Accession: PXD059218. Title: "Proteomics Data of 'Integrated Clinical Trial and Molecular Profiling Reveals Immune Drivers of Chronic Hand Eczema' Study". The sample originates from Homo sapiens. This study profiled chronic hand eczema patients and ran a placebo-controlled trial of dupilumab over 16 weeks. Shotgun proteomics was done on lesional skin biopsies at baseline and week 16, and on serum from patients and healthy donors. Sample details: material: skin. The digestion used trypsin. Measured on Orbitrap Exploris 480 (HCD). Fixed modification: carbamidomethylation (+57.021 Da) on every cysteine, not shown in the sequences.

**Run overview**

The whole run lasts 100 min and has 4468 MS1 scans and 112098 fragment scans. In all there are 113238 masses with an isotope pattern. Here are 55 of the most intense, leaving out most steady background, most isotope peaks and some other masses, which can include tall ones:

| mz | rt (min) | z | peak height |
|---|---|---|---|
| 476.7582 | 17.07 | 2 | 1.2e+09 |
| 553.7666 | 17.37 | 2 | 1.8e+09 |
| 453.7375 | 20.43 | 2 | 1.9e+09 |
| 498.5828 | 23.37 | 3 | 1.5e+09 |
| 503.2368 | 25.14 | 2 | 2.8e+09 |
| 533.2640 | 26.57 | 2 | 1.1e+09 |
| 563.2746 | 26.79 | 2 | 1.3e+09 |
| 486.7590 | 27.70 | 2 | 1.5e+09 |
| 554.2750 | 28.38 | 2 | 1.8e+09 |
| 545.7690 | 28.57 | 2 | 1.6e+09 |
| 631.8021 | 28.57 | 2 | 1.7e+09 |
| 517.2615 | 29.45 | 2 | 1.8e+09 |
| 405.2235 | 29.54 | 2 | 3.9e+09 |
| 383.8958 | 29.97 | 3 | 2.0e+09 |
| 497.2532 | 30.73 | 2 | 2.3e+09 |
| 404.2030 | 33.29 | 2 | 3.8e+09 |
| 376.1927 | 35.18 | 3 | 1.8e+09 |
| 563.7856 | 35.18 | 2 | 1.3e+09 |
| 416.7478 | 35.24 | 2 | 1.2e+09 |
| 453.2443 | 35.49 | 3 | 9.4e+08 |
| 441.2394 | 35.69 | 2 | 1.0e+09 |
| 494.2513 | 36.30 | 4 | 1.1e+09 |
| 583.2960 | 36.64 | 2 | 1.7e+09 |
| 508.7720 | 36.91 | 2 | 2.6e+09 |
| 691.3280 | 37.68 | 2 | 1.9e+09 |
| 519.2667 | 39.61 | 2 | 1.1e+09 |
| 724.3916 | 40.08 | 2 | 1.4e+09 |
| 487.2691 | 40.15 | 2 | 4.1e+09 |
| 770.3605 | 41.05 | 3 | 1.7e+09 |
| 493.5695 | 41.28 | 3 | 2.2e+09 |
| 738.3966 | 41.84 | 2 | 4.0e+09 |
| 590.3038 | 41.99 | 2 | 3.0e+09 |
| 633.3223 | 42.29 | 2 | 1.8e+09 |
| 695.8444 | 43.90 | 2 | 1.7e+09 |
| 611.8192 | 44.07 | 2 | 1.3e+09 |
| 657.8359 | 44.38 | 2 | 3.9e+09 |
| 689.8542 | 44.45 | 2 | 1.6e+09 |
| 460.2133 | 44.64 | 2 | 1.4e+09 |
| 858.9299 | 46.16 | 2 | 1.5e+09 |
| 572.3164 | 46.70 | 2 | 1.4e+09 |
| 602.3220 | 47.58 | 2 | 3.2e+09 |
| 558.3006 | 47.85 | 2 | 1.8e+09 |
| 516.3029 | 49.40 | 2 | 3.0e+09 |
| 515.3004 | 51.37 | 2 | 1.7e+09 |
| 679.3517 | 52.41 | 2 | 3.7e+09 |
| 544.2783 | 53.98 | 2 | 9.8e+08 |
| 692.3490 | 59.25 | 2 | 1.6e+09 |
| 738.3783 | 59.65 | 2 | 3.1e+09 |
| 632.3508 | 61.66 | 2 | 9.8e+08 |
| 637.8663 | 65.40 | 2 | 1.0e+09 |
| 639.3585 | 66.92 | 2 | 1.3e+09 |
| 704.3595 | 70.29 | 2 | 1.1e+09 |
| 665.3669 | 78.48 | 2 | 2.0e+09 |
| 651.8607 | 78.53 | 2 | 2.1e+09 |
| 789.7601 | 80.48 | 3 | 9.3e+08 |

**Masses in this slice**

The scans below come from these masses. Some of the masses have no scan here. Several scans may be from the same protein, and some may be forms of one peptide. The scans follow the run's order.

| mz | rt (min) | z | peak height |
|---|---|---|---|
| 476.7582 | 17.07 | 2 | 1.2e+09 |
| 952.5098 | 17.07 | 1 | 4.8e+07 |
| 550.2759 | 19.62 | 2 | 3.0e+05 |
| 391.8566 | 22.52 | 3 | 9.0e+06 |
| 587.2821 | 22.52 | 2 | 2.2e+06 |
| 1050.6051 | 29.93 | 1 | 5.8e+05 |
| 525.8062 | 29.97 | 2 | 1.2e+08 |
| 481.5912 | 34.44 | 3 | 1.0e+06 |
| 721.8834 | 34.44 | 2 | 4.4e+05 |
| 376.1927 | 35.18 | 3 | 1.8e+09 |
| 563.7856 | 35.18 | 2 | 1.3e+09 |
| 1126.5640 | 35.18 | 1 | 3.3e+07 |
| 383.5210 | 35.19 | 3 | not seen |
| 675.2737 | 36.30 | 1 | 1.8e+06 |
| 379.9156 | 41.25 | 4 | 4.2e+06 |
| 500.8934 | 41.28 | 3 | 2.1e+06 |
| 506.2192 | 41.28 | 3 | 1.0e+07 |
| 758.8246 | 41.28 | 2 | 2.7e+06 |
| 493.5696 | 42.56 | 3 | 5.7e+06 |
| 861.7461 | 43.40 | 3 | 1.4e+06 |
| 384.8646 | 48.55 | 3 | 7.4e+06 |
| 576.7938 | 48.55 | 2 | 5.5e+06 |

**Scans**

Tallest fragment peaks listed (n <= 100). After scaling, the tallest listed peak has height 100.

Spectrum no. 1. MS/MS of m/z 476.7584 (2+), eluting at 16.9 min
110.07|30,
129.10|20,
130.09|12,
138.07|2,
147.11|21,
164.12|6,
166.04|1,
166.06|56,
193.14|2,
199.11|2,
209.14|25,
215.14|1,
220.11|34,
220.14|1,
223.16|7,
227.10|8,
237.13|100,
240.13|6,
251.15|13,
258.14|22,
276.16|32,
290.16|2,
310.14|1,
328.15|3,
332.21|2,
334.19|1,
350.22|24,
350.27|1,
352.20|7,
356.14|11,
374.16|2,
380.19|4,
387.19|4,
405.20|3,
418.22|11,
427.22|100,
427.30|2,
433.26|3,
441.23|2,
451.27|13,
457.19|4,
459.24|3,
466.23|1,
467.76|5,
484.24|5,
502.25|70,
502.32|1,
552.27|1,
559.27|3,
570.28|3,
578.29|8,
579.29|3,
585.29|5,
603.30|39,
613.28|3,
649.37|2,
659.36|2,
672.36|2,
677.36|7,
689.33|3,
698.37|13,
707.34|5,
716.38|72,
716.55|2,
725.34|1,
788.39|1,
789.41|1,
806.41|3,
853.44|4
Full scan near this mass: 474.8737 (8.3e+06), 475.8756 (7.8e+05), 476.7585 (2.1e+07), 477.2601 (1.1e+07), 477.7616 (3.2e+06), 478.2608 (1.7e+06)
Interpreted peaks:
110.07 → immonium H
129.10 → y1-H2O
130.09 → y1-NH3
147.11 → y1
199.11 → internal TP
209.14 → a2
215.14 → internal LT
223.16 → internal HL-CO
227.10 → internal PE
237.13 → b2
251.15 → internal HL
258.14 → y2-H2O
276.16 → y2
310.14 → internal TPE-H2O
328.15 → internal TPE
332.21 → b3-H2O
334.19 → internal HLT-H2O
350.22 → b3
352.20 → internal HLT
356.14 → internal PEE
387.19 → y3-H2O
405.20 → y3
418.22 → y7-H2O++
427.22 → y7++
433.26 → b4-H2O
441.23 → internal LTPE
451.27 → b4
457.19 → internal TPEE
467.76 → parent-H2O++
484.24 → y4-H2O
502.25 → y4
585.29 → y5-H2O
603.30 → y5
649.37 → a6
659.36 → b6-H2O
677.36 → b6
698.37 → y6-H2O
716.38 → y6
788.39 → b7-H2O
806.41 → b7
853.44 → y7
Top candidate: VHLTPEEK - confident

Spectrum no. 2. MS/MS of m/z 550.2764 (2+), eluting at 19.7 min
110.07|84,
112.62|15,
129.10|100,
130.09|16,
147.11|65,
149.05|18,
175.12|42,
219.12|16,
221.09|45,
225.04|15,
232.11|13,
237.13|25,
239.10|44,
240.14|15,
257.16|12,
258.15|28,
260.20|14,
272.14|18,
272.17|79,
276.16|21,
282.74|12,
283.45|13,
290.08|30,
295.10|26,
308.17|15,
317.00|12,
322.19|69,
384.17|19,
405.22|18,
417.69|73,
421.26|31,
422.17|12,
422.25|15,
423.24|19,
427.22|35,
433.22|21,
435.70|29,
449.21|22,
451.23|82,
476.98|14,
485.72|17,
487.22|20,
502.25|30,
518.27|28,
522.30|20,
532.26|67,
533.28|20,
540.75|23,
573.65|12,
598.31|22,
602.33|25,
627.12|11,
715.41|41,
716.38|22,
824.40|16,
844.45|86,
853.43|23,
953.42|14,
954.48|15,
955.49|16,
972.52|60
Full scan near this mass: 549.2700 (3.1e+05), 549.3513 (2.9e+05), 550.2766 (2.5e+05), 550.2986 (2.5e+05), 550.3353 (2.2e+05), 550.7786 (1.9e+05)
Compared with scan 1, this peptide measures about 147.04 Da heavier. The peaks in common include scan 1's y1, y2, y4, y6, y7 and y7++. Shifted by that mass: that scan's b2 to 384.17 (b3 here), b4 to 598.31 (b5 here), b6 to 824.40 (b7 here).
Interpreted peaks:
110.07 → immonium H
129.10 → y1-H2O
130.09 → y1-NH3
147.11 → y1
219.12 → a2
258.15 → y2-H2O
276.16 → y2
384.17 → b3
427.22 → y7++
502.25 → y4
518.27 → parent-CH4SO++
598.31 → b5
716.38 → y6
824.40 → b7
853.43 → y7
Top candidate: M(+15.99)VHLTPEEK - confident

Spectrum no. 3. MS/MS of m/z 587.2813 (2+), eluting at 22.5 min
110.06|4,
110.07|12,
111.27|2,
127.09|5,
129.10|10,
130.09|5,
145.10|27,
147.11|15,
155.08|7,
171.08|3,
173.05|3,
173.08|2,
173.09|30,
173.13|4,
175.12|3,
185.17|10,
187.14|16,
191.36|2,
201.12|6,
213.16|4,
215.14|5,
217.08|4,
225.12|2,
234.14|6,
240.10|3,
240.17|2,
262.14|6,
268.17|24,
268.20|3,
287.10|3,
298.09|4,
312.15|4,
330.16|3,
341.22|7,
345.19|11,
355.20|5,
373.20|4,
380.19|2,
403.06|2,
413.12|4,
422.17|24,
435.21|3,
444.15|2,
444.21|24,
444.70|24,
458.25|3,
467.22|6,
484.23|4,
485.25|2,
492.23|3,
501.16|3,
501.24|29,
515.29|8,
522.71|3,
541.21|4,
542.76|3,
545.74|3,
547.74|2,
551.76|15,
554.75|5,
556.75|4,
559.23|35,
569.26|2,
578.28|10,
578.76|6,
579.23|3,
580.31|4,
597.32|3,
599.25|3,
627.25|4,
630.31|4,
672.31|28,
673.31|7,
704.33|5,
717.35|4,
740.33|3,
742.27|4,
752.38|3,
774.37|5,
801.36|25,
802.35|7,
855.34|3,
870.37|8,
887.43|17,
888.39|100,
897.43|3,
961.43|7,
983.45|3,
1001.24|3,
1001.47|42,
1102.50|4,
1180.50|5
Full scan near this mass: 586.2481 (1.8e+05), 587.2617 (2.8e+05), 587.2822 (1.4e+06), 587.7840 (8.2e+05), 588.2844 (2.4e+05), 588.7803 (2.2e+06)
Interpreted peaks:
110.07 → immonium H
129.10 → y1-H2O
130.09 → y1-NH3
145.10 → a2
147.11 → y1
155.08 → b2-H2O
173.09 → b2
173.13 → internal LS-CO
187.14 → internal TL-CO
201.12 → internal LS
215.14 → internal TL
217.08 → internal SE
262.14 → y2
268.17 → b3-H2O
298.09 → internal HC
312.15 → internal LSE-H2O
330.16 → internal LSE
355.20 → b4-H2O
373.20 → b4
413.12 → internal HCD
422.17 → y3
444.70 → y7++
467.22 → internal SELH
484.23 → b5-H2O
492.23 → y8-H2O++
501.24 → y8++
541.21 → y4-H2O
542.76 → y9-H2O++
551.76 → y9++
559.23 → y4
578.28 → parent-H2O++
597.32 → b6-H2O
672.31 → y5
801.36 → y6
870.37 → y7-H2O
888.39 → y7
983.45 → y8-H2O
1001.47 → y8
Top candidate: ATLSELHCDK - confident

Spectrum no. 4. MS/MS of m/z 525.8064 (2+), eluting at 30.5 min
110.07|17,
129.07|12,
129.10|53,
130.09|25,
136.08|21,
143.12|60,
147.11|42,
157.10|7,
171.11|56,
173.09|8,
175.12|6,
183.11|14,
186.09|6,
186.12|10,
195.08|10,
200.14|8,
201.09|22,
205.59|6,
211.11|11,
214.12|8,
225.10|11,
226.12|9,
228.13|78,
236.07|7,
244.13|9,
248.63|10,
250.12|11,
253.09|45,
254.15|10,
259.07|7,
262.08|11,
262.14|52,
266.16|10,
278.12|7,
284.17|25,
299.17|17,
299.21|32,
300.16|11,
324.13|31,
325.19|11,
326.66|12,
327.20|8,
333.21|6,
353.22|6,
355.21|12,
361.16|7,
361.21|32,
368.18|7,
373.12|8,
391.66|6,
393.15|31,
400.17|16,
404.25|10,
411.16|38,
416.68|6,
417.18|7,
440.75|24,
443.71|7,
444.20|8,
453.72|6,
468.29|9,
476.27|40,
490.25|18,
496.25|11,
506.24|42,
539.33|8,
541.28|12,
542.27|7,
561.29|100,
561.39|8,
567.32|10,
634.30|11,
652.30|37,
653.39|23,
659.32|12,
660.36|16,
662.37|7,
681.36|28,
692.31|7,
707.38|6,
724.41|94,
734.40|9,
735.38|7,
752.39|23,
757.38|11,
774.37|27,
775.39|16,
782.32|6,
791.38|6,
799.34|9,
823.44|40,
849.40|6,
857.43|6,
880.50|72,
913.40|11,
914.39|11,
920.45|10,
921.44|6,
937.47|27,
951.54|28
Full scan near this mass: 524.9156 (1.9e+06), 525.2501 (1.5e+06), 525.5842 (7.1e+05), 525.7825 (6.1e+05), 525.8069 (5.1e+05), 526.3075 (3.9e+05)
Interpreted peaks:
110.07 → immonium H
129.10 → y1-H2O
130.09 → y1-NH3
143.12 → a2
147.11 → y1
171.11 → b2
200.14 → a3
228.13 → b3
266.16 → y2-H2O
284.17 → y2
299.17 → internal NAL
299.21 → a4
327.20 → b4
355.21 → y3
440.75 → y9++
468.29 → y4
476.27 → y10++
539.33 → y5
707.38 → y7-NH3
724.41 → y7
880.50 → y9
951.54 → y10
Top candidate: VAGVANALAHK - confident

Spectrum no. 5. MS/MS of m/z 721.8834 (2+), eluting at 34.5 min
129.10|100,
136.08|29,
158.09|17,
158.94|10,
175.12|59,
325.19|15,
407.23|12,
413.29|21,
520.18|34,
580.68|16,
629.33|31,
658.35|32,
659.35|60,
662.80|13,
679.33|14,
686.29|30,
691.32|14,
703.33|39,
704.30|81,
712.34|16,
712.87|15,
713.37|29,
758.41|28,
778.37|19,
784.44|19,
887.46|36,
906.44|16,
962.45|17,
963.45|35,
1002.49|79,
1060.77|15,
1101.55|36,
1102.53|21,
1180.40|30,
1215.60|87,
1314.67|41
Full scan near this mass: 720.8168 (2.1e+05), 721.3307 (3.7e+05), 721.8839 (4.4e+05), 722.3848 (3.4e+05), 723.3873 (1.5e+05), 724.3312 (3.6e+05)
Interpreted peaks:
158.09 → y1-NH3
175.12 → y1
325.19 → b3-NH3
659.35 → y7
712.87 → parent-H2O++
713.37 → parent-NH3++
758.41 → y8
784.44 → b7
887.46 → y9
1002.49 → y10
1101.55 → y11
1215.60 → y12
1314.67 → y13
Top candidate: KVNVDEVGGEALGR - confident

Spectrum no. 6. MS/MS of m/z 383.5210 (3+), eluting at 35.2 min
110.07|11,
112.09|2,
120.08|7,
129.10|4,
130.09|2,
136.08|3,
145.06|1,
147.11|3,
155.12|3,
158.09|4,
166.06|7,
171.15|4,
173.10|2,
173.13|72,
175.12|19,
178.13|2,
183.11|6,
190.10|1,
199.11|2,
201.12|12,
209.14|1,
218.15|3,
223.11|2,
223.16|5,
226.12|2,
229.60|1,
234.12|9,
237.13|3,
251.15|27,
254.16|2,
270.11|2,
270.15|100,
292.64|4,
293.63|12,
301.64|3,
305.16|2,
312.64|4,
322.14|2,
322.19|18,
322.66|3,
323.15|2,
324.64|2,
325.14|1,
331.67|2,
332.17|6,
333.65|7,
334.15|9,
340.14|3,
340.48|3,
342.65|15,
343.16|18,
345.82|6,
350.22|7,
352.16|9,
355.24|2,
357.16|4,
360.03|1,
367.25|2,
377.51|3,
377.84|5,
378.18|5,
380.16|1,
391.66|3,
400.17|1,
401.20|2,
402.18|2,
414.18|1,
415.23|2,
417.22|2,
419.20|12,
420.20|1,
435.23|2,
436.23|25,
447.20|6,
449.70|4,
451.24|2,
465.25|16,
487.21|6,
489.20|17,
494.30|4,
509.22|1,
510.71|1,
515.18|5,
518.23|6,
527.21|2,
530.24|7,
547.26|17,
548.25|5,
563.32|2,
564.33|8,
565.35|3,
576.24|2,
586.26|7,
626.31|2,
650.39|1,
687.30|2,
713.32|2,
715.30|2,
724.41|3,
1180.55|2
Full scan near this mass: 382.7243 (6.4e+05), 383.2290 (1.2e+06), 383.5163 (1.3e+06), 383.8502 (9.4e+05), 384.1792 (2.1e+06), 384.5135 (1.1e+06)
Interpreted peaks:
110.07 → immonium H
112.09 → immonium R-NH3
120.08 → immonium F
158.09 → y1-NH3
175.12 → y1
223.16 → a2
251.15 → b2
305.16 → y2-NH3
322.19 → y2
333.65 → y5-H2O++
334.15 → y5-NH3++
342.65 → y5++
350.22 → b3
352.16 → internal HVD
357.16 → b6++
377.51 → parent-H2O+++
377.84 → parent-NH3+++
378.18 → parent-NH3+++ M+1
391.66 → y6-NH3++
400.17 → y6++
414.18 → b7++
419.20 → y3-NH3
436.23 → y3
449.70 → y7++
465.25 → b4
509.22 → y8-H2O++
518.23 → y8++
713.32 → b6
Top candidate: LHVDPENFR with a sodium ion in place of a proton (+21.982 Da); the site is not settled - probable

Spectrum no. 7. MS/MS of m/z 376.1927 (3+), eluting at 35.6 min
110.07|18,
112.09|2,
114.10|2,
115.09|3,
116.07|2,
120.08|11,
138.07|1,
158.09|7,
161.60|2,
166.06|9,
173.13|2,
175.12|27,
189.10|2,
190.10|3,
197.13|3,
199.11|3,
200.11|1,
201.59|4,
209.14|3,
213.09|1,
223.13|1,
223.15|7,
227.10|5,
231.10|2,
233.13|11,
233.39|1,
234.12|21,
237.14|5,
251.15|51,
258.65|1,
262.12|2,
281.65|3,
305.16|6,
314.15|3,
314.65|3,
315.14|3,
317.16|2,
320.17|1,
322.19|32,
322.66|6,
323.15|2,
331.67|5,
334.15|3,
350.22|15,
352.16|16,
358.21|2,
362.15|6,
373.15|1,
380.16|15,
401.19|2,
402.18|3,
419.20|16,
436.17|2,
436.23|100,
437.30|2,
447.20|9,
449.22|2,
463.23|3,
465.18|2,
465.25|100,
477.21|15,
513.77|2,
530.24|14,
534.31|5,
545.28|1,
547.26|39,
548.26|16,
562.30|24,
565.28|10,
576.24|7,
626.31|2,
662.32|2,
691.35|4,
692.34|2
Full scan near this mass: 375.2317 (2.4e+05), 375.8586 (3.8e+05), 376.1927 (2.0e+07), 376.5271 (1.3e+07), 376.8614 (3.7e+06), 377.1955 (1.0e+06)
Relative to scan 6, the neutral mass is about 21.98 Da lighter. Shared peaks include scan 6's b2, b3, b4, y1, y2 and y3. Shifted by that mass, divided by the ion's charge: scan 6's b6 to 691.35, y5++ to 331.67.
Interpreted peaks:
110.07 → immonium H
112.09 → immonium R-NH3
120.08 → immonium F
158.09 → y1-NH3
161.60 → y2++
175.12 → y1
199.11 → internal PE-CO
209.14 → internal HV-CO
213.09 → internal DP
223.15 → a2
227.10 → internal PE
233.13 → b4++
234.12 → internal NF-CO
237.14 → internal HV
251.15 → b2
262.12 → internal NF
281.65 → b5++
305.16 → y2-NH3
322.19 → y2
322.66 → y5-H2O++
323.15 → y5-NH3++
331.67 → y5++
350.22 → b3
352.16 → internal HVD
436.23 → y3
449.22 → internal HVDP
465.25 → b4
534.31 → a5
547.26 → y4-H2O
562.30 → b5
565.28 → y4
662.32 → y5
691.35 → b6
Top candidate: LHVDPENFR - confident

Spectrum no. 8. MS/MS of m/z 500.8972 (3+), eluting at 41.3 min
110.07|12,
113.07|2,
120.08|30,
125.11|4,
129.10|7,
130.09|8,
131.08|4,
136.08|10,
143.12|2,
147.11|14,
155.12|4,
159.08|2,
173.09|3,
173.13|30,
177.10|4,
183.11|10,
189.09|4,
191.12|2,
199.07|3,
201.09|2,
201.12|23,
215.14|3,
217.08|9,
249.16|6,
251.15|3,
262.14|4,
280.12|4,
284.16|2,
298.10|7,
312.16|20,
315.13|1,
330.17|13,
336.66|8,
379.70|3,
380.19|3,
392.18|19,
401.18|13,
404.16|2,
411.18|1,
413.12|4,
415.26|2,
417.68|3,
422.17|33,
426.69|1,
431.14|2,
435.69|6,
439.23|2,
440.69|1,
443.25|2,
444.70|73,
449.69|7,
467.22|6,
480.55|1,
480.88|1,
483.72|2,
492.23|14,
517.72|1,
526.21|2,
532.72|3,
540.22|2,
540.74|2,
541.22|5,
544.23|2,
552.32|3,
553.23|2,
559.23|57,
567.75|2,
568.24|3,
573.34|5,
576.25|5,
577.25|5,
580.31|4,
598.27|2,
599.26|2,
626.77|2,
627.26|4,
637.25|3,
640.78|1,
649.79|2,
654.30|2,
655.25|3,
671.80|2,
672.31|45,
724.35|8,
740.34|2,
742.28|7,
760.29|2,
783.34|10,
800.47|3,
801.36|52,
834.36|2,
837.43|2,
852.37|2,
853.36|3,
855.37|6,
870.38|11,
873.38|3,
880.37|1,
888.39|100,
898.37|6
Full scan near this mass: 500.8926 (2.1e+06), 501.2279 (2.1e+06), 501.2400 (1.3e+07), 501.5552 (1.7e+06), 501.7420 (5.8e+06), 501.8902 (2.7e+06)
Interpreted peaks: -
Top candidate: not identified

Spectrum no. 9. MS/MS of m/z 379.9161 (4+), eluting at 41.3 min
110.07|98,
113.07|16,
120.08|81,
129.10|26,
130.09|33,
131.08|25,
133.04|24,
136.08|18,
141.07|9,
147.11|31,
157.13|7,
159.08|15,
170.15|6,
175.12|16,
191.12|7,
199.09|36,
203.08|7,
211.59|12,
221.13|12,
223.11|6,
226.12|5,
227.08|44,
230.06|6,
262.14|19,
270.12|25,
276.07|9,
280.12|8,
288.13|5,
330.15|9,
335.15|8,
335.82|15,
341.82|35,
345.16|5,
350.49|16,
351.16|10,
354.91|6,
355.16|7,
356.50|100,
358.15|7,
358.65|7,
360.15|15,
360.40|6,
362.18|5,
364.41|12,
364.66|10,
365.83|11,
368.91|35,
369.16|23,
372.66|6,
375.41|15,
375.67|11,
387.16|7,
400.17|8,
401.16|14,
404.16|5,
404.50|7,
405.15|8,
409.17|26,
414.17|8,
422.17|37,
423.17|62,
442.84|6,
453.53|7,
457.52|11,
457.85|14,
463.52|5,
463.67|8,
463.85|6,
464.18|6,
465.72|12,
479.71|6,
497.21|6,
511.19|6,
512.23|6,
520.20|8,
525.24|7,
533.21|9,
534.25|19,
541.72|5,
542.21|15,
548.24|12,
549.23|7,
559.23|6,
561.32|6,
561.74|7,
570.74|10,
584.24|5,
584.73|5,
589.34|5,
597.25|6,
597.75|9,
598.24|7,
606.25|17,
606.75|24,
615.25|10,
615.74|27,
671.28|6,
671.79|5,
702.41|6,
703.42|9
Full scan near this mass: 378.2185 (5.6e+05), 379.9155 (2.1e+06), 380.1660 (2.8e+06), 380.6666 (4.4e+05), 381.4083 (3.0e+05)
Relative to scan 3, the neutral mass is about 343.09 Da heavier. The peaks in common include that scan's y1, y2, y3 and y4.
Interpreted peaks:
110.07 → immonium H
120.08 → immonium F
129.10 → y1-H2O
130.09 → y1-NH3
131.08 → a2
133.04 → immonium C(cam)
141.07 → b2-H2O
147.11 → y1
159.08 → b2
203.08 → y3-NH3++
211.59 → y3++
262.14 → y2
280.12 → y4++
288.13 → b3-H2O
375.41 → parent-H2O++++
375.67 → parent-H2O++++ M+1
404.16 → y3-H2O
404.50 → y10+++
405.15 → y3-NH3
422.17 → y3
453.53 → y11+++
463.67 → y7++
542.21 → y4-NH3
548.24 → b10++
559.23 → y4
561.74 → y9-H2O++
570.74 → y9++
597.25 → y10-H2O++
597.75 → y10-NH3++
606.25 → y10++
671.28 → y11-NH3++
Top candidate: GTFATLSELHCDK and a calcium ion in place of two protons (+37.947 Da), position not fixed by the fragments - probable

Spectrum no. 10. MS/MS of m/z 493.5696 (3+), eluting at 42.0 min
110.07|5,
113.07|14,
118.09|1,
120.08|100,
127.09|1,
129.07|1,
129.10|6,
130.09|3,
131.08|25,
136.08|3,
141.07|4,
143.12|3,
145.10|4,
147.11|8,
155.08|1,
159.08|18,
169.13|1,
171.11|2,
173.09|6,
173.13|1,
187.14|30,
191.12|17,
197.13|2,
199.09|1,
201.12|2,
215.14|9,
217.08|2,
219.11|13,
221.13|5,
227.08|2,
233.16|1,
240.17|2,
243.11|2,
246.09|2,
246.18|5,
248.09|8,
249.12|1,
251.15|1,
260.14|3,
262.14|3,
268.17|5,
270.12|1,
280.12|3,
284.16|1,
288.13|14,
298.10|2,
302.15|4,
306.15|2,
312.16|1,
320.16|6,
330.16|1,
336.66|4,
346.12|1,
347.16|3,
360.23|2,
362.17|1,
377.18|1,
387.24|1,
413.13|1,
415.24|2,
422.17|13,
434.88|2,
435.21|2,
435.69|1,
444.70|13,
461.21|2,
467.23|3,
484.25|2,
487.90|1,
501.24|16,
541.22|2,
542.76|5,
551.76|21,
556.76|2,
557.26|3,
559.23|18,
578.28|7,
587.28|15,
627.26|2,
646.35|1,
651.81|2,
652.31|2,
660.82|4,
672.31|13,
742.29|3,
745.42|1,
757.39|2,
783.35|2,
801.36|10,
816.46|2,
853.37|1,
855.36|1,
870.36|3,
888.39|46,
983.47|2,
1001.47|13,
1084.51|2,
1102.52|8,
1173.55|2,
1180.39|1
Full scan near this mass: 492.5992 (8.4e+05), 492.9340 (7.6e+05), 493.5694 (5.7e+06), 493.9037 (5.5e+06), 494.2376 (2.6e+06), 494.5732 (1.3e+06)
Compared with scan 9, the neutral mass is about 37.95 Da lighter. The peaks in common include scan 9's b2, y1, y2, y3, y4 and y4++. Shifted by that mass, divided by the ion's charge: that scan's y7++ to 444.70, y9++ to 551.76, y10++ to 587.28.
Interpreted peaks:
110.07 → immonium H
120.08 → immonium F
129.10 → y1-H2O
130.09 → y1-NH3
131.08 → a2
141.07 → b2-H2O
145.10 → internal AT-CO
147.11 → y1
155.08 → internal AT-H2O
159.08 → b2
173.09 → internal AT
173.13 → internal LS-CO
187.14 → internal TL-CO
191.12 → internal FA-CO
197.13 → internal TL-H2O
201.12 → internal LS
215.14 → internal TL
217.08 → internal SE
219.11 → internal FA
221.13 → internal TF-CO
249.12 → internal TF
251.15 → internal LH
262.14 → y2
280.12 → y4++
288.13 → b3-H2O
298.10 → internal HC
302.15 → internal TFA-H2O
306.15 → b3
312.16 → internal LSE-H2O
320.16 → internal TFA
330.16 → internal LSE
336.66 → y5++
377.18 → b4
413.13 → internal HCD
422.17 → y3
435.69 → y7-H2O++
444.70 → y7++
467.23 → internal SELH
487.90 → parent-NH3+++
501.24 → y8++
541.22 → y4-H2O
542.76 → y9-H2O++
551.76 → y9++
559.23 → y4
578.28 → y10-H2O++
587.28 → y10++
651.81 → y11-H2O++
652.31 → y11-H2O++ M+1
660.82 → y11++
672.31 → y5
783.35 → y6-H2O
801.36 → y6
888.39 → y7
983.47 → y8-H2O
1001.47 → y8
1084.51 → y9-H2O
1102.52 → y9
1173.55 → y10
Top candidate: GTFATLSELHCDK - confident

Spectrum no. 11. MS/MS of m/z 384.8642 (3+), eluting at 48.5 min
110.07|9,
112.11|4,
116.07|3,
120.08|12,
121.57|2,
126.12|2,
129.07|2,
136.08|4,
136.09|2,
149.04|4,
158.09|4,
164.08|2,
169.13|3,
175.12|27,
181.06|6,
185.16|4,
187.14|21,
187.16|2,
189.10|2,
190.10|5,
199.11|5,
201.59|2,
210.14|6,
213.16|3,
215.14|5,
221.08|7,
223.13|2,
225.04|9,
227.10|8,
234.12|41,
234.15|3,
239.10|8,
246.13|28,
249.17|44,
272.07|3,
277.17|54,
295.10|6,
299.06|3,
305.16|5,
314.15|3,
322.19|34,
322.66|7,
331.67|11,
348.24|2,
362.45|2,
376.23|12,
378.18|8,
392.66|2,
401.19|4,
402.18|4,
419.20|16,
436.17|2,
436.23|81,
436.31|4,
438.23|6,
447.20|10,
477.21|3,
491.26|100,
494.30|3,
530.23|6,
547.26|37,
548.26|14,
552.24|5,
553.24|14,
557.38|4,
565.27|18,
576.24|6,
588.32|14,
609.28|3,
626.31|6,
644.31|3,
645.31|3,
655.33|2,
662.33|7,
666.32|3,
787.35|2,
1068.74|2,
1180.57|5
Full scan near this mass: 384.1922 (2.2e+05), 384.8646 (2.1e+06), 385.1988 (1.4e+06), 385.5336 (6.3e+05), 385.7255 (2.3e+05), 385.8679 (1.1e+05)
Compared with scan 7, the neutral mass is about 26.01 Da heavier. Shared peaks include that scan's y1, y2, y3, y4, y5 and y5++. Shifted by that mass, divided by the ion's charge: that scan's b2 to 277.17, b3 to 376.23, b4 to 491.26, b4++ to 246.13, b5 to 588.32.
Interpreted peaks:
110.07 → immonium H
112.11 → a1
120.08 → immonium F
158.09 → y1-NH3
175.12 → y1
199.11 → internal PE-CO
227.10 → internal PE
246.13 → b4++
249.17 → a2
277.17 → b2
305.16 → y2-NH3
322.19 → y2
322.66 → y5-H2O++
331.67 → y5++
348.24 → a3
376.23 → b3
419.20 → y3-NH3
436.23 → y3
491.26 → b4
547.26 → y4-H2O
565.27 → y4
588.32 → b5
644.31 → y5-H2O
645.31 → y5-NH3
662.33 → y5
Top candidate: (+26.02)-LHVDPENFR - probable

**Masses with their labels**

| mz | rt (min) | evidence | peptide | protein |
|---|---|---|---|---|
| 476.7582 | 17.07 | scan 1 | VHLTPEEK | HBB (or a close relative) |
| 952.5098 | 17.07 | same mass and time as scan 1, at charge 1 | VHLTPEEK | HBB (or a close relative) |
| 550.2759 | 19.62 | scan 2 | M(+15.99)VHLTPEEK | HBB (or a close relative) |
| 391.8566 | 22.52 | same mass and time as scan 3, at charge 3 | ATLSELHCDK | HBB (or a close relative) |
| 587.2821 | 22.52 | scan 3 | ATLSELHCDK | HBB (or a close relative) |
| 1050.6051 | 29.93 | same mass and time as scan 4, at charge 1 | VAGVANALAHK | HBB (or a close relative) |
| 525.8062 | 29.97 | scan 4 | VAGVANALAHK | HBB (or a close relative) |
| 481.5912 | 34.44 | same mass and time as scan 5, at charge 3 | KVNVDEVGGEALGR | HBB (or a close relative) |
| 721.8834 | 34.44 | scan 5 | KVNVDEVGGEALGR | HBB (or a close relative) |
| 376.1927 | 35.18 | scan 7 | LHVDPENFR | HBB (or a close relative) |
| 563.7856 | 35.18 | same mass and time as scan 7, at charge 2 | LHVDPENFR | HBB (or a close relative) |
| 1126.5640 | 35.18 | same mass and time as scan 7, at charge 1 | LHVDPENFR | HBB (or a close relative) |
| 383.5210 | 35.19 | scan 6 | LHVDPENFR + a sodium ion in place of a proton (+21.982 Da) (site open) | HBB (or a close relative) |
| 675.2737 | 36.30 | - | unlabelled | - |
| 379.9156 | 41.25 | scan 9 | GTFATLSELHCDK plus a calcium ion in place of two protons (+37.947 Da), site not determined | HBB (or a close relative) |
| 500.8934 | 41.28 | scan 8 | unlabelled | - |
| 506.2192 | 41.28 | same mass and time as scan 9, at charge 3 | GTFATLSELHCDK with a calcium ion in place of two protons (+37.947 Da); the site is not settled | HBB (or a close relative) |
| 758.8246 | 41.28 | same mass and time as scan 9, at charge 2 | GTFATLSELHCDK + a calcium ion in place of two protons (+37.947 Da) (site open) | HBB (or a close relative) |
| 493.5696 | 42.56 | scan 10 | GTFATLSELHCDK | HBB (or a close relative) |
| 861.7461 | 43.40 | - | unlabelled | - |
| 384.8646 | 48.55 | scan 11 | (+26.02)-LHVDPENFR | HBB (or a close relative) |
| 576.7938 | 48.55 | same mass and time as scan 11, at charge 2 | (+26.02)-LHVDPENFR | HBB (or a close relative) |

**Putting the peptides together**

- Scans 1, 2, 3, 4, 5, 6, 7, 9, 10 and 11: 7 peptides of Hemoglobin subunit beta (HBB, P68871). These scans cover residues 1-9, 18-31, 84-105 and 135-145 of its 147 residues. 4 of the peptides could also come from a close relative.